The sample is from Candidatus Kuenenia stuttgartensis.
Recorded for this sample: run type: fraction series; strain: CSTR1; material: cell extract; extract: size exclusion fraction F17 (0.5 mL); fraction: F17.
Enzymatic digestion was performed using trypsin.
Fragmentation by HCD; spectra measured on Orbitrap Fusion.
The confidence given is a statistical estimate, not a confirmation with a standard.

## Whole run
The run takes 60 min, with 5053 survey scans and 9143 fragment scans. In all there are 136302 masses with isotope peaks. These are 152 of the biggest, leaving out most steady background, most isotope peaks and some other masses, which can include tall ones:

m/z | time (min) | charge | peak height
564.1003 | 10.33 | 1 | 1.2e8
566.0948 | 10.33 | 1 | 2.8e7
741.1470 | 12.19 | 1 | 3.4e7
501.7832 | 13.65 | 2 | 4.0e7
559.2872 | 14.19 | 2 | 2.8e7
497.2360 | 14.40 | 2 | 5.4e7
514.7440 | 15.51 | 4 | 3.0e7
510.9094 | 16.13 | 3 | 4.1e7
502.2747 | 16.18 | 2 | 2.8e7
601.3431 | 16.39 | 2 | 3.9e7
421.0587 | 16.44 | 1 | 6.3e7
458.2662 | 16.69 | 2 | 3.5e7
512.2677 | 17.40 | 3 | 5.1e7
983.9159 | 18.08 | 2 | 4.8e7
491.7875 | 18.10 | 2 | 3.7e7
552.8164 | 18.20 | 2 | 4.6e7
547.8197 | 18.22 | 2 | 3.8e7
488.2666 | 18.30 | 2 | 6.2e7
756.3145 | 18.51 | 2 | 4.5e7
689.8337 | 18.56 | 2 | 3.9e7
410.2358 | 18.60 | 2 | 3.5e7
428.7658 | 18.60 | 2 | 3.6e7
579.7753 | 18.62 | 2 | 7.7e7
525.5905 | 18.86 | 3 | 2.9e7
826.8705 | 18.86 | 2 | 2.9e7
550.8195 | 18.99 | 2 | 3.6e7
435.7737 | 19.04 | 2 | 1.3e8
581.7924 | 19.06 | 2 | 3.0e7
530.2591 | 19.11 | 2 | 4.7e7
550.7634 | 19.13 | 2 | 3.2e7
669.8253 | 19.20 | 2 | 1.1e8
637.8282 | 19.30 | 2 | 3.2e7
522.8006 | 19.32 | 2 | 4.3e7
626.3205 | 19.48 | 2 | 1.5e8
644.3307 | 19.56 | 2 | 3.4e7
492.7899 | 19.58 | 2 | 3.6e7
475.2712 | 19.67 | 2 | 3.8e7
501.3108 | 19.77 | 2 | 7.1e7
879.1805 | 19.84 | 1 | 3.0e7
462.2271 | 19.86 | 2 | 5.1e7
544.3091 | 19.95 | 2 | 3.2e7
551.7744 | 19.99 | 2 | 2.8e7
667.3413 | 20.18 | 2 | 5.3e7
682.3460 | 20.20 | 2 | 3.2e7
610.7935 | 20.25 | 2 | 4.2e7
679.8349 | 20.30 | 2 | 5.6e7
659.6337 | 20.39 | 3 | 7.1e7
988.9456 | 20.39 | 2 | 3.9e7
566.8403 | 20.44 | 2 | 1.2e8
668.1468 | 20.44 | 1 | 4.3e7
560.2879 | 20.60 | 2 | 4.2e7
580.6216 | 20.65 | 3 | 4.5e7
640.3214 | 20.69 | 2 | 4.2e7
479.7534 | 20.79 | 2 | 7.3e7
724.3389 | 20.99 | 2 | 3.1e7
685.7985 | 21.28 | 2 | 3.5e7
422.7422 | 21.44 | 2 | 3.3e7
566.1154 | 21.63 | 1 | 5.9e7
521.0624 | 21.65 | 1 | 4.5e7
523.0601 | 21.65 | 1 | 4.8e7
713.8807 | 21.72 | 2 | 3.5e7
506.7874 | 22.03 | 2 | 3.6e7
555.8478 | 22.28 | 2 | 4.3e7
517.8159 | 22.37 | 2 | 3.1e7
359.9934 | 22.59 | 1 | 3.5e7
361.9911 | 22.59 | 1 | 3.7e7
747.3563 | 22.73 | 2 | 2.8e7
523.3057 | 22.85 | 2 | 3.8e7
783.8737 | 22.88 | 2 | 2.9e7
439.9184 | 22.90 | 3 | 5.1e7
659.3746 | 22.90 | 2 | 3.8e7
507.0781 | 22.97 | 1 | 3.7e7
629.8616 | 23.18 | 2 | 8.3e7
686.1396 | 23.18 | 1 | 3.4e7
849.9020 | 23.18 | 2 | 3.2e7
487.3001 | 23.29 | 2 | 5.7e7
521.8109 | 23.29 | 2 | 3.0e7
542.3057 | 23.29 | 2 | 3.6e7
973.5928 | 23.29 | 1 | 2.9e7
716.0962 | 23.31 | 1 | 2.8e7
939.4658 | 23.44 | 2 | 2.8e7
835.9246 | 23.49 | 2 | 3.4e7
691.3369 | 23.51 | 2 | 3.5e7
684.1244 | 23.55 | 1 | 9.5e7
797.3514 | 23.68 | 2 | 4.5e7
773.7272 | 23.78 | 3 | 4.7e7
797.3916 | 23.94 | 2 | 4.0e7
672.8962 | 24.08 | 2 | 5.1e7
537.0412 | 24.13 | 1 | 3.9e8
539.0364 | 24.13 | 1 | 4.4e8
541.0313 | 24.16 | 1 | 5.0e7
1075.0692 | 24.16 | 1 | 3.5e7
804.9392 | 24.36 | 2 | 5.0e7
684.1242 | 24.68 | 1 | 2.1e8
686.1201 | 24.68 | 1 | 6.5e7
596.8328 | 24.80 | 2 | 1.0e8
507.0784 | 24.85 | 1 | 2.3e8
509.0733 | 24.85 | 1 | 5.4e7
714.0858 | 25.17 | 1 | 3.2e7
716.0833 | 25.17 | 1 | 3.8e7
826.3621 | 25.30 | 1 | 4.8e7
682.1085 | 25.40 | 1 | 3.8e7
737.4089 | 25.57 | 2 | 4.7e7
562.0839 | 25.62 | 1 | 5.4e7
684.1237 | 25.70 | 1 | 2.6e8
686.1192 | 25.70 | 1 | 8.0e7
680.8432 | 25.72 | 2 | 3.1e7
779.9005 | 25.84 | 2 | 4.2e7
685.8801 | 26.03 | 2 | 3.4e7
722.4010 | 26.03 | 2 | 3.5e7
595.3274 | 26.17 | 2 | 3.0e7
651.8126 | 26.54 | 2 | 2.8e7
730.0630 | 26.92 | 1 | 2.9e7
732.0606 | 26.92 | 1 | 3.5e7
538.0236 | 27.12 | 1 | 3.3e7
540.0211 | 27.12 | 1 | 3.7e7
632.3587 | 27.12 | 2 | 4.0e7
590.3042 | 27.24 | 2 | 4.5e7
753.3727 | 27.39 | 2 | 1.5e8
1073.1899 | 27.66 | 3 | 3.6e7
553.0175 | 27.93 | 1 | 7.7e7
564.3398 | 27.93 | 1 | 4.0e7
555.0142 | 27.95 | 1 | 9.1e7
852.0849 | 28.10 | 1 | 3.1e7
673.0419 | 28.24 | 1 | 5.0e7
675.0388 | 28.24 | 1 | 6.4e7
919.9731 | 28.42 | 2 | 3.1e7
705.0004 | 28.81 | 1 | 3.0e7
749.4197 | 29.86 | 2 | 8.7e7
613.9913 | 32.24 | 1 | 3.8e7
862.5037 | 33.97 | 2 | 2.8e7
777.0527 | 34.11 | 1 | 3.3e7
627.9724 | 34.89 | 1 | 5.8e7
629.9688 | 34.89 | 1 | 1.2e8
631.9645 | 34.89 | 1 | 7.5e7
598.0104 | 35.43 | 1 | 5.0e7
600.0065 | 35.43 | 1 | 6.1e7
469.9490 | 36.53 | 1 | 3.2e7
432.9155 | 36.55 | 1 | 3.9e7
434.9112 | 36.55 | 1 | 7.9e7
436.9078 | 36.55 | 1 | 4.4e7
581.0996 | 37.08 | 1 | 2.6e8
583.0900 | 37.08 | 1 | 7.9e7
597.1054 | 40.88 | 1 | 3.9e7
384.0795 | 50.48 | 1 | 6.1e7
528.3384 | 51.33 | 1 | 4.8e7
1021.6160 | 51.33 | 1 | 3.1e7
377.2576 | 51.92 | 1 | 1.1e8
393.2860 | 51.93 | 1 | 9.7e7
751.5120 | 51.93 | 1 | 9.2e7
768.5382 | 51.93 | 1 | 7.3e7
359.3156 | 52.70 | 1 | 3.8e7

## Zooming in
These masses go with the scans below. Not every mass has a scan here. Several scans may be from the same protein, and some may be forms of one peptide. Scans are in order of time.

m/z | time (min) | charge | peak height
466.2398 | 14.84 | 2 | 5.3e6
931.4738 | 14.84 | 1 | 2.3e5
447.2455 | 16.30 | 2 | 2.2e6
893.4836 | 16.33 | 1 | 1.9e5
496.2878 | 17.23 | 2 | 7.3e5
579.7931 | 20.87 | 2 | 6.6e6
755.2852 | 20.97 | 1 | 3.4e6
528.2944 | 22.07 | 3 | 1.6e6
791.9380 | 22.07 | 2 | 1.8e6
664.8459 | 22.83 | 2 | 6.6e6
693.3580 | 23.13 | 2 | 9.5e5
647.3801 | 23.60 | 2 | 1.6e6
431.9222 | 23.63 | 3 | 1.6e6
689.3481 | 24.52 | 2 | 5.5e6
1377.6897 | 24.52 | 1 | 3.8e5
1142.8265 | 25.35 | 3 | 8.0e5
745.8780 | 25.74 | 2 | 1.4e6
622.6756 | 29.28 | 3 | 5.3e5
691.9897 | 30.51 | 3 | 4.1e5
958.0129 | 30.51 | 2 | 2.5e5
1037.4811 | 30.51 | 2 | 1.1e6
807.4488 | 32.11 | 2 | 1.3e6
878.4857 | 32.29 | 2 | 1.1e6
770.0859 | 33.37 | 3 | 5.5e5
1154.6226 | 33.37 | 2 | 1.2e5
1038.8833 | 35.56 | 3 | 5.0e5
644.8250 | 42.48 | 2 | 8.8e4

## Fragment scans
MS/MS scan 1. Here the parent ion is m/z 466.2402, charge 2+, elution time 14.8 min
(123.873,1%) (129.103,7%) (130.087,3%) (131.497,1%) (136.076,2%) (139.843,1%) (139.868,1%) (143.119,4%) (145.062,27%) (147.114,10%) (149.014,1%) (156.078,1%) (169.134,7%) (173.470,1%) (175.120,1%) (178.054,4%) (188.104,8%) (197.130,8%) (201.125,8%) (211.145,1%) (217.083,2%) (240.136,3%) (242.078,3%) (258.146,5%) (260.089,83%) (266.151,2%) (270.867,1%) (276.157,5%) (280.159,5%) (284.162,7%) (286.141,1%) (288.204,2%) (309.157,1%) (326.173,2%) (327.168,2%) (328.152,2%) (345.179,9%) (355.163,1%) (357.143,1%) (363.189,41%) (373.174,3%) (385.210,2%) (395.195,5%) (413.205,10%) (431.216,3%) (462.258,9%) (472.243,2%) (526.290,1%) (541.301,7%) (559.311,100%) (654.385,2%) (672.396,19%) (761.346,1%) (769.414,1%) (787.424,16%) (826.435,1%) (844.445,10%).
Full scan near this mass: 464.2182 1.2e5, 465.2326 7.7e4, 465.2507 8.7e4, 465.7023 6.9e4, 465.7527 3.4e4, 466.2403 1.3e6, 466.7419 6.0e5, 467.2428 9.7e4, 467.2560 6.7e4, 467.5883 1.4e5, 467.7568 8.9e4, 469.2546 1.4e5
Ranked matches: {"SGDLPVSEK": "99%"}
Protein: Pleiotropic regulatory protein (degT, A0A6G7GIN7, Kuenenia stuttgartiensis)
Assignments: 147.114 = y1, 276.157 = y2, 363.189 = y3, 462.258 = y4, 559.311 = y5, 280.159 = y5²⁺, 672.396 = y6, 787.424 = y7, 844.445 = y8, 145.062 = b2, 260.089 = b3, 373.174 = b4, 129.103 = y1-H2O, 130.087 = y1-NH3, 258.146 = y2-H2O, 345.179 = y3-H2O, 541.301 = y5-H2O, 654.385 = y6-H2O, 769.414 = y7-H2O, 385.210 = y7-H2O²⁺, 826.435 = y8-H2O, 242.078 = b3-H2O, 355.163 = b4-H2O, 169.134 = internal PV-CO, 197.130 = internal PV, 211.145 = internal LP, 217.083 = internal SE, 266.151 = internal PVS-H2O, 284.162 = internal PVS, 286.141 = internal GDL, 326.173 = internal DLP, 413.205 = internal PVSE

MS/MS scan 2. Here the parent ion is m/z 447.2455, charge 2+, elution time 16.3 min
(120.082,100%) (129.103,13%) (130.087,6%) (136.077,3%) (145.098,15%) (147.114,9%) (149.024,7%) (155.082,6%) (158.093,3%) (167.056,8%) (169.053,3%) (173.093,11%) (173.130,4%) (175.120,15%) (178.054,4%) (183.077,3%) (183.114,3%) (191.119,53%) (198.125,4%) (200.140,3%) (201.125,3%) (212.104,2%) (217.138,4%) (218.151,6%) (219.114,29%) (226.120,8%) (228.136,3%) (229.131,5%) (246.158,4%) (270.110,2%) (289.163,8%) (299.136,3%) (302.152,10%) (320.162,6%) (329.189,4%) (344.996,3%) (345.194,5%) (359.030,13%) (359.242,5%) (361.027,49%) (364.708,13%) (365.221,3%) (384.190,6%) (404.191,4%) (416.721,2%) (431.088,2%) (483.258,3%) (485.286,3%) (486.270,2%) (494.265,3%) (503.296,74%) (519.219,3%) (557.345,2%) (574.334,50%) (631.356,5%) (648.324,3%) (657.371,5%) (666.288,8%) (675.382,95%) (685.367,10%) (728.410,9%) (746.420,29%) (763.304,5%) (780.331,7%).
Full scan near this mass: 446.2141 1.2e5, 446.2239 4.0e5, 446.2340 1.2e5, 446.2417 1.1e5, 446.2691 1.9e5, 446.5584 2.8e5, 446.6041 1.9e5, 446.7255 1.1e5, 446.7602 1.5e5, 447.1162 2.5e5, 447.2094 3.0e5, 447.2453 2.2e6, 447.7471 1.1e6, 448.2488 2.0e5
Ranked matches: {"FATAGSIAR": "99%"}
Protein: Pleiotropic regulatory protein (degT, A0A6G7GIN7, Kuenenia stuttgartiensis)
Assignments: 175.120 = y1, 246.158 = y2, 359.242 = y3, 503.296 = y5, 574.334 = y6, 675.382 = y7, 746.420 = y8, 219.114 = b2, 320.162 = b3, 158.093 = y1-NH3, 229.131 = y2-NH3, 485.286 = y5-H2O, 486.270 = y5-NH3, 657.371 = y7-H2O, 329.189 = y7-H2O²⁺, 728.410 = y8-H2O, 364.708 = y8-H2O²⁺, 302.152 = b3-H2O, 191.119 = a2, 145.098 = internal AT-CO, 155.082 = internal AT-H2O, 173.093 = internal AT, 173.130 = internal SI-CO, 183.114 = internal SI-H2O, 201.125 = internal SI, 120.082 = imm(F)

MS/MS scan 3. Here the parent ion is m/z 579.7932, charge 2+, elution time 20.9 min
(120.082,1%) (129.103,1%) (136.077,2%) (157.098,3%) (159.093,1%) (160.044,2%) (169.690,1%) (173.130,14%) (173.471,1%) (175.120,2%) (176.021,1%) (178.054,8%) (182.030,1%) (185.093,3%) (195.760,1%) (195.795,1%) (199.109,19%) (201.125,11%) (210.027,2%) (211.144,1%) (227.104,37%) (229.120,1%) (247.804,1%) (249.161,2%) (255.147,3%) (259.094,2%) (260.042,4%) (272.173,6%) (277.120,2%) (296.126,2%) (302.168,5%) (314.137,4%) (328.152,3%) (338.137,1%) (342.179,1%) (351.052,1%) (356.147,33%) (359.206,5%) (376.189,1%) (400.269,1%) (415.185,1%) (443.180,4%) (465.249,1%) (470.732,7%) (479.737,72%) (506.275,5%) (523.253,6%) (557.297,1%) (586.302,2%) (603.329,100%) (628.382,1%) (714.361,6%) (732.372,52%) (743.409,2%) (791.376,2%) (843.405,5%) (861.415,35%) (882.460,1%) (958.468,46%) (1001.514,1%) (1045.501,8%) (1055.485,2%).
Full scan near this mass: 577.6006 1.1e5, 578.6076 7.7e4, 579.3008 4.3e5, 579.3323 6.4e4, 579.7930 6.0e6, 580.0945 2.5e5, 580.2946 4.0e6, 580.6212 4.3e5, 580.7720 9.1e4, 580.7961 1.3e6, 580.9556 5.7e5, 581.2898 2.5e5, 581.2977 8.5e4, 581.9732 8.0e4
Ranked matches: {"ISPEEPFSPR": "99%"}
Protein: Nitrite:nitrate oxidoreductase subunit gamma (narI, A0A6G7GKX0, Kuenenia stuttgartiensis)
Assignments: 175.120 = y1, 272.173 = y2, 359.206 = y3, 506.275 = y4, 603.329 = y5, 302.168 = y5²⁺, 732.372 = y6, 861.415 = y7, 958.468 = y8, 479.737 = y8²⁺, 1045.501 = y9, 523.253 = y9²⁺, 201.125 = b2, 255.147 = y2-NH3, 342.179 = y3-NH3, 586.302 = y5-NH3, 714.361 = y6-H2O, 843.405 = y7-H2O, 470.732 = y8-H2O²⁺, 173.130 = a2, 157.098 = internal SP-CO, 185.093 = internal SP, 199.109 = internal PE-CO, 227.104 = internal PE, 259.094 = internal EE, 296.126 = internal SPE-H2O, 314.137 = internal SPE, 338.137 = internal PEE-H2O, 356.147 = internal PEE, 443.180 = internal SPEE, 120.082 = imm(F)

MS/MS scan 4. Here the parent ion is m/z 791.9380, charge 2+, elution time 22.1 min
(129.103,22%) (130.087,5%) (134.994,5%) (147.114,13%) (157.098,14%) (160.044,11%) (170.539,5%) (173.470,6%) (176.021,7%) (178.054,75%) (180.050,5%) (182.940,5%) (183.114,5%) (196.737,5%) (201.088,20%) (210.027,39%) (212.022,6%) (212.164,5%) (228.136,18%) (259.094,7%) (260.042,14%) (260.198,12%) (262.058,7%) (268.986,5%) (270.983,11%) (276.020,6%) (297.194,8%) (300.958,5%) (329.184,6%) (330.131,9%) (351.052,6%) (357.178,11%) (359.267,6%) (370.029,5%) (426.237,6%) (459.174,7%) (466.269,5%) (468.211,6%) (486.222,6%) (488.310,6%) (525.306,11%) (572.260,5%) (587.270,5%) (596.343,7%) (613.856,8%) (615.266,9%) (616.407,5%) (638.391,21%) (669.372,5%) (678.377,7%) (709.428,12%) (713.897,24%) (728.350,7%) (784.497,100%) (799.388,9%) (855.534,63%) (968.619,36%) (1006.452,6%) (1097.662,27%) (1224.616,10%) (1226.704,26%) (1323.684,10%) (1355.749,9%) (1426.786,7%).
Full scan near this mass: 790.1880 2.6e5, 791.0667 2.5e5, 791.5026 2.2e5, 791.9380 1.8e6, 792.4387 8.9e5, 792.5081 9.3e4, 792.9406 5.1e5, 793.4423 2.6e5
Ranked matches: {"GVAEEELAPAKEVLK": "99%"}
Protein: Nitrite:nitrate oxidoreductase subunit gamma (narI, A0A6G7GKX0, Kuenenia stuttgartiensis)
Assignments: 147.114 = y1, 260.198 = y2, 359.267 = y3, 488.310 = y4, 616.407 = y5, 784.497 = y7, 855.534 = y8, 968.619 = y9, 1097.662 = y10, 1226.704 = y11, 613.856 = y11²⁺, 1355.749 = y12, 678.377 = y12²⁺, 1426.786 = y13, 713.897 = y13²⁺, 157.098 = b2, 228.136 = b3, 357.178 = b4, 486.222 = b5, 615.266 = b6, 728.350 = b7, 799.388 = b8, 1224.616 = b12, 1323.684 = b13, 130.087 = y1-NH3, 669.372 = y12-H2O²⁺, 468.211 = b5-H2O, 129.103 = a2, 329.184 = a4, 587.270 = a6, 201.088 = internal AE, 259.094 = internal EE, 297.194 = internal PAK, 330.131 = internal AEE, 426.237 = internal PAKE, 459.174 = internal AEEE, 525.306 = internal PAKEV, 638.391 = internal PAKEVL

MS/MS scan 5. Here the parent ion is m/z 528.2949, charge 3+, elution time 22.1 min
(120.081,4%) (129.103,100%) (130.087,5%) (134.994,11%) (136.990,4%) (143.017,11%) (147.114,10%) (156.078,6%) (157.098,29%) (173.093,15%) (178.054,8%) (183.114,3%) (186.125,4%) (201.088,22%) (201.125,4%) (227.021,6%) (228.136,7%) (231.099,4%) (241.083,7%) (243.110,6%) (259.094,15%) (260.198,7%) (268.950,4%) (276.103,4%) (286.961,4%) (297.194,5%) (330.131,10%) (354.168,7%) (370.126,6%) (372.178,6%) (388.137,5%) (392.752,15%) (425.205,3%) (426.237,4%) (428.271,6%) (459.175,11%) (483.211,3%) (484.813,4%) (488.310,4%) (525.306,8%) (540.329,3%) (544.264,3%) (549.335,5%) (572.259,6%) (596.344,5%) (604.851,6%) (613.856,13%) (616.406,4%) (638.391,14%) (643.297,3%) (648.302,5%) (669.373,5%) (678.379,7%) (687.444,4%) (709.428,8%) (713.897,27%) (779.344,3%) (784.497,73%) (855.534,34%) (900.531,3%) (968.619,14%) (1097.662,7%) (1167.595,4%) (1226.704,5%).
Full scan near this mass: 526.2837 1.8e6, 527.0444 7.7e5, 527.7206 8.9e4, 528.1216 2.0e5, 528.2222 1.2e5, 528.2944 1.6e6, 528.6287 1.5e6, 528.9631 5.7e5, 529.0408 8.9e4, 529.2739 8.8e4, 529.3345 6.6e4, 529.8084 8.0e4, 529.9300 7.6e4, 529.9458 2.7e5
Same neutral mass as scan 4, at another charge and at about the same time. Recurring here: scan 4's y7, y8, y9, y10, y11, y11²⁺, y12²⁺ and y13²⁺.
Ranked matches: {"GVAEEELAPAKEVLK": "99%"}
Protein: Nitrite:nitrate oxidoreductase subunit gamma (narI, A0A6G7GKX0, Kuenenia stuttgartiensis)
Assignments: 147.114 = y1, 260.198 = y2, 488.310 = y4, 616.406 = y5, 687.444 = y6, 784.497 = y7, 392.752 = y7²⁺, 855.534 = y8, 428.271 = y8²⁺, 968.619 = y9, 484.813 = y9²⁺, 1097.662 = y10, 549.335 = y10²⁺, 1226.704 = y11, 613.856 = y11²⁺, 678.379 = y12²⁺, 713.897 = y13²⁺, 157.098 = b2, 228.136 = b3, 130.087 = y1-NH3, 540.329 = y10-H2O²⁺, 604.851 = y11-H2O²⁺, 669.373 = y12-H2O²⁺, 129.103 = a2, 173.093 = internal AE-CO, 201.088 = internal AE, 231.099 = internal EE-CO, 241.083 = internal EE-H2O, 259.094 = internal EE, 297.194 = internal PAK, 330.131 = internal AEE, 354.168 = internal EEL-H2O, 370.126 = internal EEE-H2O, 372.178 = internal EEL, 388.137 = internal EEE, 426.237 = internal PAKE, 459.175 = internal AEEE, 525.306 = internal PAKEV, 638.391 = internal PAKEVL

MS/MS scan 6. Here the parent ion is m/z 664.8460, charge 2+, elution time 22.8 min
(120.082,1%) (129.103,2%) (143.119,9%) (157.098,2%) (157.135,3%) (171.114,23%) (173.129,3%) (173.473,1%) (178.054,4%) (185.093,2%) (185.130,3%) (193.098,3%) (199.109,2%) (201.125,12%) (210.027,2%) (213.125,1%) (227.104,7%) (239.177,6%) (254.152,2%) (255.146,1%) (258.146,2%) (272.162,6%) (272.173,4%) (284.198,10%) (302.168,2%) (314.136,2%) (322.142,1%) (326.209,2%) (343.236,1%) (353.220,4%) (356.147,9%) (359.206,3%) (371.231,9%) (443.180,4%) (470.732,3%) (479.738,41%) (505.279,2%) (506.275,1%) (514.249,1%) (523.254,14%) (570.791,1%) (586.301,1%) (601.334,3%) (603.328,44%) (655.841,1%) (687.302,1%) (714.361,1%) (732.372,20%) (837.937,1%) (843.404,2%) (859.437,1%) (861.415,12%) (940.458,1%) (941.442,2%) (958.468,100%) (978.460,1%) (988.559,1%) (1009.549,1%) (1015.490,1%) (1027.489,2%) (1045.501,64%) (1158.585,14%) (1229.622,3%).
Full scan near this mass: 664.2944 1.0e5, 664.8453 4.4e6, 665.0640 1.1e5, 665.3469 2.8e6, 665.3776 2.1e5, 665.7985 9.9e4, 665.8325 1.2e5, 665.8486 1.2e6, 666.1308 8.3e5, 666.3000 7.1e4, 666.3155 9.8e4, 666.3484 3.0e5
Relative to scan 3, this peptide measures about 170.11 Da heavier. Recurring here: that scan's y4, y5, y6, y7, y8, y8²⁺, y9 and y9²⁺. Moved by the same mass: scan 3's b2 to 371.231 (b4 here).
Ranked matches: {"VAISPEEPFSPR": "99%"}
Protein: Nitrite:nitrate oxidoreductase subunit gamma (narI, A0A6G7GKX0, Kuenenia stuttgartiensis)
Assignments: 272.173 = y2, 359.206 = y3, 506.275 = y4, 603.328 = y5, 732.372 = y6, 861.415 = y7, 958.468 = y8, 479.738 = y8²⁺, 1045.501 = y9, 523.254 = y9²⁺, 1158.585 = y10, 1229.622 = y11, 171.114 = b2, 284.198 = b3, 371.231 = b4, 255.146 = y2-NH3, 586.301 = y5-NH3, 714.361 = y6-H2O, 843.404 = y7-H2O, 940.458 = y8-H2O, 941.442 = y8-NH3, 470.732 = y8-H2O²⁺, 1027.489 = y9-H2O, 514.249 = y9-H2O²⁺, 570.791 = y10-H2O²⁺, 353.220 = b4-H2O, 143.119 = a2, 343.236 = a4, 655.841 = precursor-H2O²⁺, 157.098 = internal SP-CO, 157.135 = internal AI-CO, 173.129 = internal IS-CO, 185.093 = internal SP, 185.130 = internal AI, 199.109 = internal PE-CO, 201.125 = internal IS, 227.104 = internal PE, 254.152 = internal AIS-H2O, 272.162 = internal AIS, 314.136 = internal SPE, 356.147 = internal PEE, 443.180 = internal SPEE, 687.302 = internal PEEPFS, 120.082 = imm(F)

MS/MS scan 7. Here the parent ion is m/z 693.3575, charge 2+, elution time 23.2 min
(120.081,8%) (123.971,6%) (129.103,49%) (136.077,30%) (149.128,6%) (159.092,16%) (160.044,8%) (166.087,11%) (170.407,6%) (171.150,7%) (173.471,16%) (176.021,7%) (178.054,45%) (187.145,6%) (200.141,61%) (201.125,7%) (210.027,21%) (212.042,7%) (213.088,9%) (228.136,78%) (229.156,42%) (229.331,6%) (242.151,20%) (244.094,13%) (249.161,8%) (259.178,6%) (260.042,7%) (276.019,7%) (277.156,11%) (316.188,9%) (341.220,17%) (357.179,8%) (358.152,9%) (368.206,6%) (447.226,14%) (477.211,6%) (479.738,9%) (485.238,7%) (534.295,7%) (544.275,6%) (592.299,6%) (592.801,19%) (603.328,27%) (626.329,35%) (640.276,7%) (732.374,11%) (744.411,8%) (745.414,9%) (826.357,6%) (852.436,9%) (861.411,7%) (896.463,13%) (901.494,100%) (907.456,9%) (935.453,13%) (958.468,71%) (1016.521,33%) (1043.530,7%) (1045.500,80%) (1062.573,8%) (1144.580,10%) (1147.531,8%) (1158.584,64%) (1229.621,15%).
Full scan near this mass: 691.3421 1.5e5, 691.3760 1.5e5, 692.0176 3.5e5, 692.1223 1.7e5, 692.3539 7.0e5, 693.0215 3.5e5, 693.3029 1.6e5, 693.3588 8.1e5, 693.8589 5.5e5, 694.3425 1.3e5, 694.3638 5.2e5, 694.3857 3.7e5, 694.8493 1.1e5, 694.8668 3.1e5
Against scan 6, this peptide measures about 57.02 Da heavier. The peaks in common include that scan's y5, y6, y7, y8, y8²⁺, y9, y10 and y11. Shifted by that mass: that scan's b2 to 228.136, b3 to 341.220.
Ranked matches: {"[+57.0215]-VAISPEEPFSPR": "75%"}
Protein: Nitrite:nitrate oxidoreductase subunit gamma (narI, A0A6G7GKX0, Kuenenia stuttgartiensis), if the peptide is right
Assignments: 603.328 = y5, 732.374 = y6, 861.411 = y7, 958.468 = y8, 479.738 = y8²⁺, 1045.500 = y9, 1158.584 = y10, 1229.621 = y11, 228.136 = b2, 341.220 = b3, 129.103 = a1, 200.141 = a2, 201.125 = internal IS, 120.081 = imm(F)

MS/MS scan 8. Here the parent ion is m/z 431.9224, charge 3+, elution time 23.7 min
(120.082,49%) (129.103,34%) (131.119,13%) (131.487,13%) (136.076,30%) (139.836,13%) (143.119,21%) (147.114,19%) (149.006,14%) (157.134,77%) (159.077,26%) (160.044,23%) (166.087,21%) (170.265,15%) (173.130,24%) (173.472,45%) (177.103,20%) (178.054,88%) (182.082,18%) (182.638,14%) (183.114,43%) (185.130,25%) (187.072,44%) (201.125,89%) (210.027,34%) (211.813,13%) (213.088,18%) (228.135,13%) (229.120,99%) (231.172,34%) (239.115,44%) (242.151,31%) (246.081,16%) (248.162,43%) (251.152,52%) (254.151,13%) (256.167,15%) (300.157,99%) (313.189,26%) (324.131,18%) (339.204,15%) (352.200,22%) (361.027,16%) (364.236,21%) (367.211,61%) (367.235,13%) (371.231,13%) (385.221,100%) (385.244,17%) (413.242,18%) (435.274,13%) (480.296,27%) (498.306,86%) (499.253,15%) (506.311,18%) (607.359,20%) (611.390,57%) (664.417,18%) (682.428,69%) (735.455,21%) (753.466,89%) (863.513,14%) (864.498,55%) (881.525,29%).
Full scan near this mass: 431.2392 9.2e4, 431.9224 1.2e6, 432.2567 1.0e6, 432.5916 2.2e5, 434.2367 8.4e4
Ranked matches: {"LDALQAAILHTK": "99%"}
Protein: Pleiotropic regulatory protein (degT, A0A6G7GIN7, Kuenenia stuttgartiensis)
Assignments: 147.114 = y1, 248.162 = y2, 385.221 = y3, 498.306 = y4, 611.390 = y5, 682.428 = y6, 753.466 = y7, 881.525 = y8, 229.120 = b2, 300.157 = b3, 413.242 = b4, 129.103 = y1-H2O, 367.211 = y3-H2O, 480.296 = y4-H2O, 664.417 = y6-H2O, 735.455 = y7-H2O, 863.513 = y8-H2O, 864.498 = y8-NH3, 201.125 = a2, 385.244 = a4, 157.134 = internal AL-CO, 159.077 = internal DA-CO, 185.130 = internal AL, 187.072 = internal DA, 239.115 = internal HT, 242.151 = internal LQ, 251.152 = internal LH, 256.167 = internal AAI, 313.189 = internal ALQ, 352.200 = internal LHT, 364.236 = internal ILH, 435.274 = internal AILH

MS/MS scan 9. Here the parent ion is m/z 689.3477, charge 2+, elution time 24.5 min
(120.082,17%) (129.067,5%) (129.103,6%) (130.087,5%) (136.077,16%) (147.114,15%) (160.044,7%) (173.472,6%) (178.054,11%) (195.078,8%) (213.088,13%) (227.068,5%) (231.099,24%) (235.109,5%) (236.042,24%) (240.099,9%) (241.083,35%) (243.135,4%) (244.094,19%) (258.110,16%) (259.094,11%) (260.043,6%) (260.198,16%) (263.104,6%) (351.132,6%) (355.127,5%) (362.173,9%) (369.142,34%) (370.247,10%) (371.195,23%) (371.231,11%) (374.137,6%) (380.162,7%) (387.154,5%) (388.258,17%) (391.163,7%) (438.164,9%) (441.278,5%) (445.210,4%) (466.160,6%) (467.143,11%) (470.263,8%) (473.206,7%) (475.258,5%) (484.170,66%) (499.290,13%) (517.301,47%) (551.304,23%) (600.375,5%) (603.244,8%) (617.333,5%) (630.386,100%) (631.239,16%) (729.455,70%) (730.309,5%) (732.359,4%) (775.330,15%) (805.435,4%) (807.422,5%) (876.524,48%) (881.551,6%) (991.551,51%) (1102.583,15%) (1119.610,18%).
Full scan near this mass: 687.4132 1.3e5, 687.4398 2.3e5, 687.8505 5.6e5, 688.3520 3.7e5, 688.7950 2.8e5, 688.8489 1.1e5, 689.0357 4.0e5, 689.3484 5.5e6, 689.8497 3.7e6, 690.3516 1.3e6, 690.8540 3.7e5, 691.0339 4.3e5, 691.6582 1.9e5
Ranked matches: {"EEQDFVIEQIK": "99%"}
Protein: Pleiotropic regulatory protein (degT, A0A6G7GIN7, Kuenenia stuttgartiensis)
Assignments: 147.114 = y1, 260.198 = y2, 388.258 = y3, 517.301 = y4, 630.386 = y5, 729.455 = y6, 876.524 = y7, 991.551 = y8, 1119.610 = y9, 259.094 = b2, 387.154 = b3, 129.103 = y1-H2O, 130.087 = y1-NH3, 370.247 = y3-H2O, 371.231 = y3-NH3, 499.290 = y4-H2O, 1102.583 = y9-NH3, 551.304 = y9-H2O²⁺, 241.083 = b2-H2O, 369.142 = b3-H2O, 484.170 = b4-H2O, 631.239 = b5-H2O, 730.309 = b6-H2O, 231.099 = a2, 235.109 = internal DF-CO, 240.099 = internal EQ-H2O, 243.135 = internal IE, 244.094 = internal QD, 258.110 = internal EQ, 263.104 = internal DF, 362.173 = internal DFV, 371.195 = internal IEQ, 391.163 = internal QDF, 470.263 = internal VIEQ, 475.258 = internal DFVI, 120.082 = imm(F)

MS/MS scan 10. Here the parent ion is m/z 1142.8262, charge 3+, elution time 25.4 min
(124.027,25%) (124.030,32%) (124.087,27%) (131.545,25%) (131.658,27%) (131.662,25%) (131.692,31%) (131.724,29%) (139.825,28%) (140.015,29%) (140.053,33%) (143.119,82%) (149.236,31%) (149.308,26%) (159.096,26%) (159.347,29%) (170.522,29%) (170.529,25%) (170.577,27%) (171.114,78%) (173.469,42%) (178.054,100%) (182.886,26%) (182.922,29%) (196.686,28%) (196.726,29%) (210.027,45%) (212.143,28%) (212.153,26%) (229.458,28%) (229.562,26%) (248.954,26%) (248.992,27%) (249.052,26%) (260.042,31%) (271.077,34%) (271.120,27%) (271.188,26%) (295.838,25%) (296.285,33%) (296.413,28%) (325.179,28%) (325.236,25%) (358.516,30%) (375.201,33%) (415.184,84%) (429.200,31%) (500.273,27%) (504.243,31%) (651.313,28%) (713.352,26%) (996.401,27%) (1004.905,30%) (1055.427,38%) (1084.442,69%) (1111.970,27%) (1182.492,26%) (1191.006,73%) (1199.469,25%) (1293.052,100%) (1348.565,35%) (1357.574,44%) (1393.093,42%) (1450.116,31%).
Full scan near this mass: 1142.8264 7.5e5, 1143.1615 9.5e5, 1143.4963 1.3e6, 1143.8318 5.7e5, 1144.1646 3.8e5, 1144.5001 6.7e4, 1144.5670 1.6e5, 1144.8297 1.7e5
Ranked matches: {"AVEDLNAEGFGTLTSQDHQDVDGC[+57.0215]SEFENNK": "99%"}
Protein: Nitrite:nitrate oxidoreductase subunit gamma (narI, A0A6G7GKX0, Kuenenia stuttgartiensis)
Assignments: 375.201 = y3, 504.243 = y4, 651.313 = y5, 1084.442 = y9, 1199.469 = y10, 1004.905 = y17²⁺, 1055.427 = y18²⁺, 1111.970 = y19²⁺, 1191.006 = y21²⁺, 1293.052 = y23²⁺, 1357.574 = y24²⁺, 1393.093 = y25²⁺, 1450.116 = y26²⁺, 171.114 = b2, 415.184 = b4, 713.352 = b7, 996.401 = y17-NH3²⁺, 1182.492 = y21-NH3²⁺, 1348.565 = y24-H2O²⁺, 143.119 = a2

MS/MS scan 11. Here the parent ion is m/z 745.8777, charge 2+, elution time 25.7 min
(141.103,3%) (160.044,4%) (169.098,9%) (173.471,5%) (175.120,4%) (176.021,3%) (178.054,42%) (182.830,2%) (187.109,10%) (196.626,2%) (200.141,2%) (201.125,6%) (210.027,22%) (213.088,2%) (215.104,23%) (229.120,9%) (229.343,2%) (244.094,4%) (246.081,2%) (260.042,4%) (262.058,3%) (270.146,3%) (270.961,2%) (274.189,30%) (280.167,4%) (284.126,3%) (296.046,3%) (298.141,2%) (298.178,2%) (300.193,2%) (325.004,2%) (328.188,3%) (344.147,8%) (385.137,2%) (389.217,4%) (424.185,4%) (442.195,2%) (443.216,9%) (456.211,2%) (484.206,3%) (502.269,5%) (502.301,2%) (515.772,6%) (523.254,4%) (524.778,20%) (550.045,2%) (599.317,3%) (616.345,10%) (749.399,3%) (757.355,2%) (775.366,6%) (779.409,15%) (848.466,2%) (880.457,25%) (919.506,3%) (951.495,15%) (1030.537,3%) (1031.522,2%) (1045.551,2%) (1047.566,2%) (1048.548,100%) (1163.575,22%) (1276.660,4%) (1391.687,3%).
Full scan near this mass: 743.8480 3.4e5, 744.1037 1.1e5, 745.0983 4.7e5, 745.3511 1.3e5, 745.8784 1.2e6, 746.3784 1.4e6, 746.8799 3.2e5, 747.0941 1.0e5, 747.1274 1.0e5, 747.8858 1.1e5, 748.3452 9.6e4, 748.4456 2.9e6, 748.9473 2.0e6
Ranked matches: {"VDIDPATYNIDVR": "99%"}
Protein: Pleiotropic regulatory protein (degT, A0A6G7GIN7, Kuenenia stuttgartiensis)
Assignments: 175.120 = y1, 274.189 = y2, 389.217 = y3, 502.301 = y4, 616.345 = y5, 779.409 = y6, 880.457 = y7, 951.495 = y8, 1048.548 = y9, 524.778 = y9²⁺, 1163.575 = y10, 1276.660 = y11, 1391.687 = y12, 215.104 = b2, 328.188 = b3, 443.216 = b4, 599.317 = y5-NH3, 1030.537 = y9-H2O, 1031.522 = y9-NH3, 515.772 = y9-H2O²⁺, 187.109 = a2, 300.193 = a3, 141.103 = internal PA-CO, 169.098 = internal PA, 201.125 = internal DI-CO, 213.088 = internal DP, 229.120 = internal DI, 270.146 = internal PAT, 284.126 = internal DPA, 344.147 = internal DID

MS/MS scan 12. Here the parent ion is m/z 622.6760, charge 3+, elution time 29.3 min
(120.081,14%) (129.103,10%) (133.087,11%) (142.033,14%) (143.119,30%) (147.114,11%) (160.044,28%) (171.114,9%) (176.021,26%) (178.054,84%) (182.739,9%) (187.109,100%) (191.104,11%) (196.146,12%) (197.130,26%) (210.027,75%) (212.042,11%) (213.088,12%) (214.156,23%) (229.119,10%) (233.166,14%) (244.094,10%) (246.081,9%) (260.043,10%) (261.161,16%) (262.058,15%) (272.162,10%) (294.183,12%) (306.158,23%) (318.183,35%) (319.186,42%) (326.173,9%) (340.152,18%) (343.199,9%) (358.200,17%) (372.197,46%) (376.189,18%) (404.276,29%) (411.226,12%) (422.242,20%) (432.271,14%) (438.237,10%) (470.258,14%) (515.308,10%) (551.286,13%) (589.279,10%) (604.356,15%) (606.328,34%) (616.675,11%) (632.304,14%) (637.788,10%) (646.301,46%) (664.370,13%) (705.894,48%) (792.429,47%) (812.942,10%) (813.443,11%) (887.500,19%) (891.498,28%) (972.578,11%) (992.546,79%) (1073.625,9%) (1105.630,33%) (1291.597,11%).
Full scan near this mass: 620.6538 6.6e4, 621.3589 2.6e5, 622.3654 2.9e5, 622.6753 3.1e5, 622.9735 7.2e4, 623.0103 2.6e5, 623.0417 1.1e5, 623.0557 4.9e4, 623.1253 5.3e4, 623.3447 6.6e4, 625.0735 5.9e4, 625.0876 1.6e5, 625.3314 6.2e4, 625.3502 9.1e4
Ranked matches: {"QIDVPAHITVGALEGAFK": "99%"}
Protein: Nitrite:nitrate oxidoreductase subunit gamma (narI, A0A6G7GKX0, Kuenenia stuttgartiensis)
Assignments: 147.114 = y1, 294.183 = y2, 422.242 = y4, 551.286 = y5, 664.370 = y6, 792.429 = y8, 891.498 = y9, 992.546 = y10, 1105.630 = y11, 705.894 = y14²⁺, 812.942 = y16²⁺, 129.103 = y1-H2O, 340.152 = b3-NH3, 438.237 = b4-H2O, 606.328 = b6-H2O, 372.197 = b7-H2O²⁺, 214.156 = a2, 616.675 = precursor-H2O³⁺, 306.158 = internal PAH, 120.081 = imm(F), 813.443 = y16²⁺ iso1

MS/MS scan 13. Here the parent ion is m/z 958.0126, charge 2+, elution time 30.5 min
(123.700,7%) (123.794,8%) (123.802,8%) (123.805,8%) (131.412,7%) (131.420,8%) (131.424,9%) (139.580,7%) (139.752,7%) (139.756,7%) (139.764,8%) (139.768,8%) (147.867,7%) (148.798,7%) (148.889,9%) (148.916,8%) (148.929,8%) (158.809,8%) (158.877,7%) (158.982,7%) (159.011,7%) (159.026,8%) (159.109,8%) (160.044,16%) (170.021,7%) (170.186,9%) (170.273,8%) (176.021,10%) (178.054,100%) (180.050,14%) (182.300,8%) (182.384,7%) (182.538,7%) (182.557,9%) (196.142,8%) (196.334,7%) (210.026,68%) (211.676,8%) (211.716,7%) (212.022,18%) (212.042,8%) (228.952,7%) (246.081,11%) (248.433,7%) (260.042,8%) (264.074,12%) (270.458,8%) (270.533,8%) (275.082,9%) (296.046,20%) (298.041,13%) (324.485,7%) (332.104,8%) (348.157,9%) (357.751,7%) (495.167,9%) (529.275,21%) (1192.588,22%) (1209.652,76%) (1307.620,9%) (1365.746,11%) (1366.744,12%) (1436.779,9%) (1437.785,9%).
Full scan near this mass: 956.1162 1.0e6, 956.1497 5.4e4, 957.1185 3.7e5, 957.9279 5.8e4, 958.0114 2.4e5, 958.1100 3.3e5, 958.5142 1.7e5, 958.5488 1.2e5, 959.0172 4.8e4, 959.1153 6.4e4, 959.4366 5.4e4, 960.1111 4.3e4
Ranked matches: {"YTTIAGVPVEELIPQER": "90%"}
Protein: Malate dehydrogenase (mdh, A0A2C9CJS7, Kuenenia stuttgartiensis)
Assignments: 529.275 = y4, 1209.652 = y10, 1365.746 = y12, 1436.779 = y13, 348.157 = b3-H2O, 1366.744 = y12 iso1, 1437.785 = y13 iso1

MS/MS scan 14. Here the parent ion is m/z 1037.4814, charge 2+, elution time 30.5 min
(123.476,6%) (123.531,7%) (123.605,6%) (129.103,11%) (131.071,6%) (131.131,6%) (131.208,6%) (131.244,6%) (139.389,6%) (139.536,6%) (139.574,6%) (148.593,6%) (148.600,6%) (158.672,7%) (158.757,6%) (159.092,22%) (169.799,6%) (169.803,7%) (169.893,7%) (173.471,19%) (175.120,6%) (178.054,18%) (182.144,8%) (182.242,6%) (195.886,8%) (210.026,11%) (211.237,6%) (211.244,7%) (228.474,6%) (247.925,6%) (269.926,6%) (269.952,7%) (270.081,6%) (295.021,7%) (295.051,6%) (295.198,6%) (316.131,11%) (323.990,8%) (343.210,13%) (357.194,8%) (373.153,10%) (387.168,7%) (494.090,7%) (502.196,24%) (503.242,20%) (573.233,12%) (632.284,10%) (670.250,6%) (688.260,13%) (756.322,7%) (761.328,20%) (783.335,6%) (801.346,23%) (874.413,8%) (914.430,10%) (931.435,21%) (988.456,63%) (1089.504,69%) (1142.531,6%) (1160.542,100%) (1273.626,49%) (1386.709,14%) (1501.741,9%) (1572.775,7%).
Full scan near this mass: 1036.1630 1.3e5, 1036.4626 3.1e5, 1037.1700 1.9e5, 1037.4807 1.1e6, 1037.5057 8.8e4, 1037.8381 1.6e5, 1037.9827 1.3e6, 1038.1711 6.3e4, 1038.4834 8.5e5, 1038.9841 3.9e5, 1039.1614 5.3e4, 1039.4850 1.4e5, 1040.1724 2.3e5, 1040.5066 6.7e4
Ranked matches: {"ADWEADLLATGGIEEC[+57.0215]PAR": "99%"}
Protein: Nitrite:nitrate oxidoreductase subunit gamma (narI, A0A6G7GKX0, Kuenenia stuttgartiensis)
Assignments: 175.120 = y1, 343.210 = y3, 503.242 = y4, 632.284 = y5, 761.328 = y6, 874.413 = y7, 931.435 = y8, 988.456 = y9, 1089.504 = y10, 1160.542 = y11, 1273.626 = y12, 1386.709 = y13, 1501.741 = y14, 1572.775 = y15, 373.153 = b3, 502.196 = b4, 573.233 = b5, 688.260 = b6, 801.346 = b7, 914.430 = b8, 1142.531 = y11-H2O, 670.250 = b6-H2O, 783.335 = b7-H2O, 316.131 = internal WE, 387.168 = internal WEA, 159.092 = imm(W)

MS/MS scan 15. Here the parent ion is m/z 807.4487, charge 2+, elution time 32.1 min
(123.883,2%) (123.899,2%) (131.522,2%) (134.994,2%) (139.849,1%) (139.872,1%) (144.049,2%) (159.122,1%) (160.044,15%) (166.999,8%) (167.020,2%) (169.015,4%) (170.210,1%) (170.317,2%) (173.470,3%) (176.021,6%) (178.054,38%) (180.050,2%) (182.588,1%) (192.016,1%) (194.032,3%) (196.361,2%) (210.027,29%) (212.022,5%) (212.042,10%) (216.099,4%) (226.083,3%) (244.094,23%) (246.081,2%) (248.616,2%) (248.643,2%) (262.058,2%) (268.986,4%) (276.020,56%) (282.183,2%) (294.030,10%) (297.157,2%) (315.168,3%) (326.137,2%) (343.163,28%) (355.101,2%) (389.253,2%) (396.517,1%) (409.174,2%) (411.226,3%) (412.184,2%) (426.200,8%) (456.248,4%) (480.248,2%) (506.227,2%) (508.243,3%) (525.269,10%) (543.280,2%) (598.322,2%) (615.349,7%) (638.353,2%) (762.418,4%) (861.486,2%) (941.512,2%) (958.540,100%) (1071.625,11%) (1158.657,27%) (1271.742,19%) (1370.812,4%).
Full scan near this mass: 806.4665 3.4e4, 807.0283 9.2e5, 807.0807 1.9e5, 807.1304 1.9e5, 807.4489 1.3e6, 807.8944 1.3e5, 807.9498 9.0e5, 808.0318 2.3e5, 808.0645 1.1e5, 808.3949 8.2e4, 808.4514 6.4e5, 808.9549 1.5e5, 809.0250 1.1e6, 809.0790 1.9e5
Ranked matches: {"NEVLSLPVFPEITR": "99%"}
Protein: Pleiotropic regulatory protein (degT, A0A6G7GIN7, Kuenenia stuttgartiensis)
Assignments: 389.253 = y3, 615.349 = y5, 762.418 = y6, 861.486 = y7, 958.540 = y8, 1071.625 = y9, 1158.657 = y10, 1271.742 = y11, 1370.812 = y12, 244.094 = b2, 343.163 = b3, 456.248 = b4, 543.280 = b5, 598.322 = y5-NH3, 941.512 = y8-NH3, 226.083 = b2-H2O, 326.137 = b3-NH3, 525.269 = b5-H2O, 638.353 = b6-H2O, 216.099 = a2, 315.168 = a3

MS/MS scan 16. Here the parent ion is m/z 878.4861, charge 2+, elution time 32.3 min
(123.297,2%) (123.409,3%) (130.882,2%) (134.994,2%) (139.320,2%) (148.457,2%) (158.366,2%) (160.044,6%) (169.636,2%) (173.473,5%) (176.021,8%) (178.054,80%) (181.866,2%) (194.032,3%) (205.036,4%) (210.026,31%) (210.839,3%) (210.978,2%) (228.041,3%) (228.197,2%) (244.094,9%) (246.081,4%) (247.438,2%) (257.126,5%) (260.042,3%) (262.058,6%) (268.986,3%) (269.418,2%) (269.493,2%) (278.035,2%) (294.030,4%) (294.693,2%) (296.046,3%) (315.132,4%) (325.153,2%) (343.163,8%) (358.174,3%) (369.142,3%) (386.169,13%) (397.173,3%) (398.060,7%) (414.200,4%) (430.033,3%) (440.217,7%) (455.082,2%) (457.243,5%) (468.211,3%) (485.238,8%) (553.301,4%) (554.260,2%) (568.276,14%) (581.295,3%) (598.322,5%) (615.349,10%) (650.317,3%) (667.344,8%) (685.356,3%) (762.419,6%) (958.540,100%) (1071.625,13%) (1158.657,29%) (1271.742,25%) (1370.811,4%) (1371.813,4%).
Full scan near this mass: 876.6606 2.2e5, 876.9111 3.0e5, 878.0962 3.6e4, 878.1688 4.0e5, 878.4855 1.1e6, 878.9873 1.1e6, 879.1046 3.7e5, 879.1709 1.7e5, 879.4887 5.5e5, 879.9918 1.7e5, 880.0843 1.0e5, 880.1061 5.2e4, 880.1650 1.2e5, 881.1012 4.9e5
Compared with scan 15, this peptide measures about 142.07 Da heavier. The peaks in common include that scan's y5, y6, y8, y9, y10, y11 and y12. Moved by the same mass: scan 15's b2 to 386.169 (b4 here), b3 to 485.238 (b5 here), b4 to 598.322 (b6 here), b5 to 685.356 (b7 here).
Ranked matches: {"AANEVLSLPVFPEITR": "99%"}
Protein: Pleiotropic regulatory protein (degT, A0A6G7GIN7, Kuenenia stuttgartiensis)
Assignments: 615.349 = y5, 762.419 = y6, 958.540 = y8, 1071.625 = y9, 1158.657 = y10, 1271.742 = y11, 1370.811 = y12, 257.126 = b3, 386.169 = b4, 485.238 = b5, 598.322 = b6, 685.356 = b7, 369.142 = b4-NH3, 468.211 = b5-NH3, 581.295 = b6-NH3, 667.344 = b7-H2O, 358.174 = a4, 457.243 = a5, 244.094 = internal NE, 315.132 = internal ANE, 325.153 = internal NEV-H2O, 343.163 = internal NEV, 414.200 = internal ANEV, 1371.813 = y12 iso1

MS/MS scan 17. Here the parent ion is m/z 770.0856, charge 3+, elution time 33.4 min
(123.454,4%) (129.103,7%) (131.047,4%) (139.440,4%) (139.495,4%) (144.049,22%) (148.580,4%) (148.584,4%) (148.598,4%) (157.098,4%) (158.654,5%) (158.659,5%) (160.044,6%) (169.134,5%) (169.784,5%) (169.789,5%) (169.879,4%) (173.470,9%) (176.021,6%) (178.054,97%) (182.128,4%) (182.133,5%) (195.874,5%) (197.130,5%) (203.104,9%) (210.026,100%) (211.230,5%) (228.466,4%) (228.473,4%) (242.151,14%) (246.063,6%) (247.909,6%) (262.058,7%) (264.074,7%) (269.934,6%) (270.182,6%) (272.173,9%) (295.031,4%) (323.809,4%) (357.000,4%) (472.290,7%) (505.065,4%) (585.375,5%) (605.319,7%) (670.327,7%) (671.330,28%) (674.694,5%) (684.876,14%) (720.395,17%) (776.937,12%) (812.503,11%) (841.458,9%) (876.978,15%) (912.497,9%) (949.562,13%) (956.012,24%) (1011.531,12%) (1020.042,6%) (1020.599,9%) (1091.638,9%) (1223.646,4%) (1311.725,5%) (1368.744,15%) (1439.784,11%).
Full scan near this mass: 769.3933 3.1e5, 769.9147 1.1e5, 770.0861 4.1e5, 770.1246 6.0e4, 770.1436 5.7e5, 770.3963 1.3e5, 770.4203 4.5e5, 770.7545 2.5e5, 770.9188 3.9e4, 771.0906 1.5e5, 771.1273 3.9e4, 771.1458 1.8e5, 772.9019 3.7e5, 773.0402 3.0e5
Ranked matches: {"GVIQSAAELAGGYAAHNLLSLPR": "99%"}
Protein: Nitrite:nitrate oxidoreductase subunit gamma (narI, A0A6G7GKX0, Kuenenia stuttgartiensis)
Assignments: 272.173 = y2, 472.290 = y4, 585.375 = y5, 812.503 = y7, 949.562 = y8, 1020.599 = y9, 1091.638 = y10, 1311.725 = y12, 1368.744 = y13, 684.876 = y13²⁺, 1439.784 = y14, 720.395 = y14²⁺, 776.937 = y15²⁺, 841.458 = y16²⁺, 876.978 = y17²⁺, 912.497 = y18²⁺, 956.012 = y19²⁺, 1020.042 = y20²⁺, 157.098 = b2, 270.182 = b3, 1011.531 = y20-NH3²⁺, 129.103 = a2, 242.151 = internal LAG

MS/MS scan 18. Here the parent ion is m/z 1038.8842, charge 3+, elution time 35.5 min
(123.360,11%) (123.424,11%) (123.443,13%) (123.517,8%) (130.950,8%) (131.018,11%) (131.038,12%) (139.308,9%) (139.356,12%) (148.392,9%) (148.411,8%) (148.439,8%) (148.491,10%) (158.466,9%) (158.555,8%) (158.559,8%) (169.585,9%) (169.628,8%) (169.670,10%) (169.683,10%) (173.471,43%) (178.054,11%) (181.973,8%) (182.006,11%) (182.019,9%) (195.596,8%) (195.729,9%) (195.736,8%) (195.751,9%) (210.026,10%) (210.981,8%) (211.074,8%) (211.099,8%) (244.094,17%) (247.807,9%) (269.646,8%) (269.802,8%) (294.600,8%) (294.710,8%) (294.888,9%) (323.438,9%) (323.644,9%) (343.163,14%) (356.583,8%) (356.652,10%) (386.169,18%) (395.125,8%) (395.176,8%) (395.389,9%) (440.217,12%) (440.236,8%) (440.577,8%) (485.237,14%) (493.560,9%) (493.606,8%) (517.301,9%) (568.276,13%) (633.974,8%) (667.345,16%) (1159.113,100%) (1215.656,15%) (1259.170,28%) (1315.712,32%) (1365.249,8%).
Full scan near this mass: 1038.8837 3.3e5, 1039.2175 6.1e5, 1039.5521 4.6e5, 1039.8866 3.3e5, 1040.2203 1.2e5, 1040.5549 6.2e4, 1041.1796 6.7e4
Ranked matches: {"AANEVLSLPVFPEITREEQDFVIEQIK": "60%"}
Protein: Pleiotropic regulatory protein (degT, A0A6G7GIN7, Kuenenia stuttgartiensis), if the peptide is right
Assignments: 517.301 = y4, 1159.113 = y19²⁺, 1215.656 = y20²⁺, 1259.170 = y21²⁺, 1315.712 = y22²⁺, 1365.249 = y23²⁺, 386.169 = b4, 485.237 = b5, 667.345 = b7-H2O, 343.163 = internal NEV

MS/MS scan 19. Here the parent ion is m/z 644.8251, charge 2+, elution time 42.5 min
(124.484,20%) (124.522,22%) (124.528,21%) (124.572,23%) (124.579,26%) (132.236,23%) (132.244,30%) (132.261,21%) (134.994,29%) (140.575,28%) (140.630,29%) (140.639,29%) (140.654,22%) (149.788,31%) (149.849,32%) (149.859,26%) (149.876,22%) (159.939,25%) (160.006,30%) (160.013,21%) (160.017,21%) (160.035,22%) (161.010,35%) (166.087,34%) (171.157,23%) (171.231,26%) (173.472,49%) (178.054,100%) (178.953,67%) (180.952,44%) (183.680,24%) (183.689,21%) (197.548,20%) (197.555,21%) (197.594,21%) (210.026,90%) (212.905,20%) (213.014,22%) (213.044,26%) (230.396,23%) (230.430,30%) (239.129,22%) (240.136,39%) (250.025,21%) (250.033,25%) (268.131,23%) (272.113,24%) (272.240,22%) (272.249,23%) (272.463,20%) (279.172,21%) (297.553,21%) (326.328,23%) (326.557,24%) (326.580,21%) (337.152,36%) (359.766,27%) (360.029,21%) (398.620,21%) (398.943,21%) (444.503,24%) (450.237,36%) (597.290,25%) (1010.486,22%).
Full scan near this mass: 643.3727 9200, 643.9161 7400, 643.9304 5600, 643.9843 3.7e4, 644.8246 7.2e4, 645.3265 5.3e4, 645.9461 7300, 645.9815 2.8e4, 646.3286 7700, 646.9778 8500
Ranked matches: unassigned

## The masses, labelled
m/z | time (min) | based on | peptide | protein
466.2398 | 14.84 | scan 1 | SGDLPVSEK | degT
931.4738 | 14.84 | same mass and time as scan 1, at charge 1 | SGDLPVSEK | degT
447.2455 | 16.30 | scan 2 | FATAGSIAR | degT
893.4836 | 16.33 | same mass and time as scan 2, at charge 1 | FATAGSIAR | degT
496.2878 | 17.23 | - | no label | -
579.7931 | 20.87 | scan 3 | ISPEEPFSPR | narI
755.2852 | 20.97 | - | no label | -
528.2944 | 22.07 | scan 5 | GVAEEELAPAKEVLK | narI
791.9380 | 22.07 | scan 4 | GVAEEELAPAKEVLK | narI
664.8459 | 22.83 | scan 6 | VAISPEEPFSPR | narI
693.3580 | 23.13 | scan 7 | [+57.0215]-VAISPEEPFSPR (uncertain) | narI, if the peptide is right
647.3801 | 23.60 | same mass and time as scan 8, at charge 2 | LDALQAAILHTK | degT
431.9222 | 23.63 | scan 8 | LDALQAAILHTK | degT
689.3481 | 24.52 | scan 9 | EEQDFVIEQIK | degT
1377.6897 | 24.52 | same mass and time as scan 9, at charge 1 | EEQDFVIEQIK | degT
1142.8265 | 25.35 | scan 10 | AVEDLNAEGFGTLTSQDHQDVDGC[+57.0215]SEFENNK | narI
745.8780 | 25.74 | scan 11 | VDIDPATYNIDVR | degT
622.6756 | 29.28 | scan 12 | QIDVPAHITVGALEGAFK | narI
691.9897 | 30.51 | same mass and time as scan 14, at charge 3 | ADWEADLLATGGIEEC[+57.0215]PAR | narI
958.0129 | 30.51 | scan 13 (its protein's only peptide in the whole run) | YTTIAGVPVEELIPQER | mdh (rests on one peptide)
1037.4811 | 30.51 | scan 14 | ADWEADLLATGGIEEC[+57.0215]PAR | narI
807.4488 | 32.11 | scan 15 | NEVLSLPVFPEITR | degT
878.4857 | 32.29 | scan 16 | AANEVLSLPVFPEITR | degT
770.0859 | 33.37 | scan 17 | GVIQSAAELAGGYAAHNLLSLPR | narI
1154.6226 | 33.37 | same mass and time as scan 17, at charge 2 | GVIQSAAELAGGYAAHNLLSLPR | narI
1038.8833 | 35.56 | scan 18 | AANEVLSLPVFPEITREEQDFVIEQIK (uncertain) | degT, if the peptide is right
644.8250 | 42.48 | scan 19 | no label | -

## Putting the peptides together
- Scans 1, 2, 8, 9, 11, 15 and 16: 7 peptides of Pleiotropic regulatory protein (degT, A0A6G7GIN7, Kuenenia stuttgartiensis). These scans cover residues 87-95, 103-115, 231-242 and 327-362 of its 368 residues. Scan 18 may belong here too.
- Scans 3, 4, 5, 6, 10, 12, 14 and 17: 7 peptides of Nitrite:nitrate oxidoreductase subunit gamma (narI, A0A6G7GKX0, Kuenenia stuttgartiensis). These scans cover residues 35-49, 54-71, 142-153, 168-186, 206-228 and 231-261 of its 321 residues. Scan 7 may belong here too.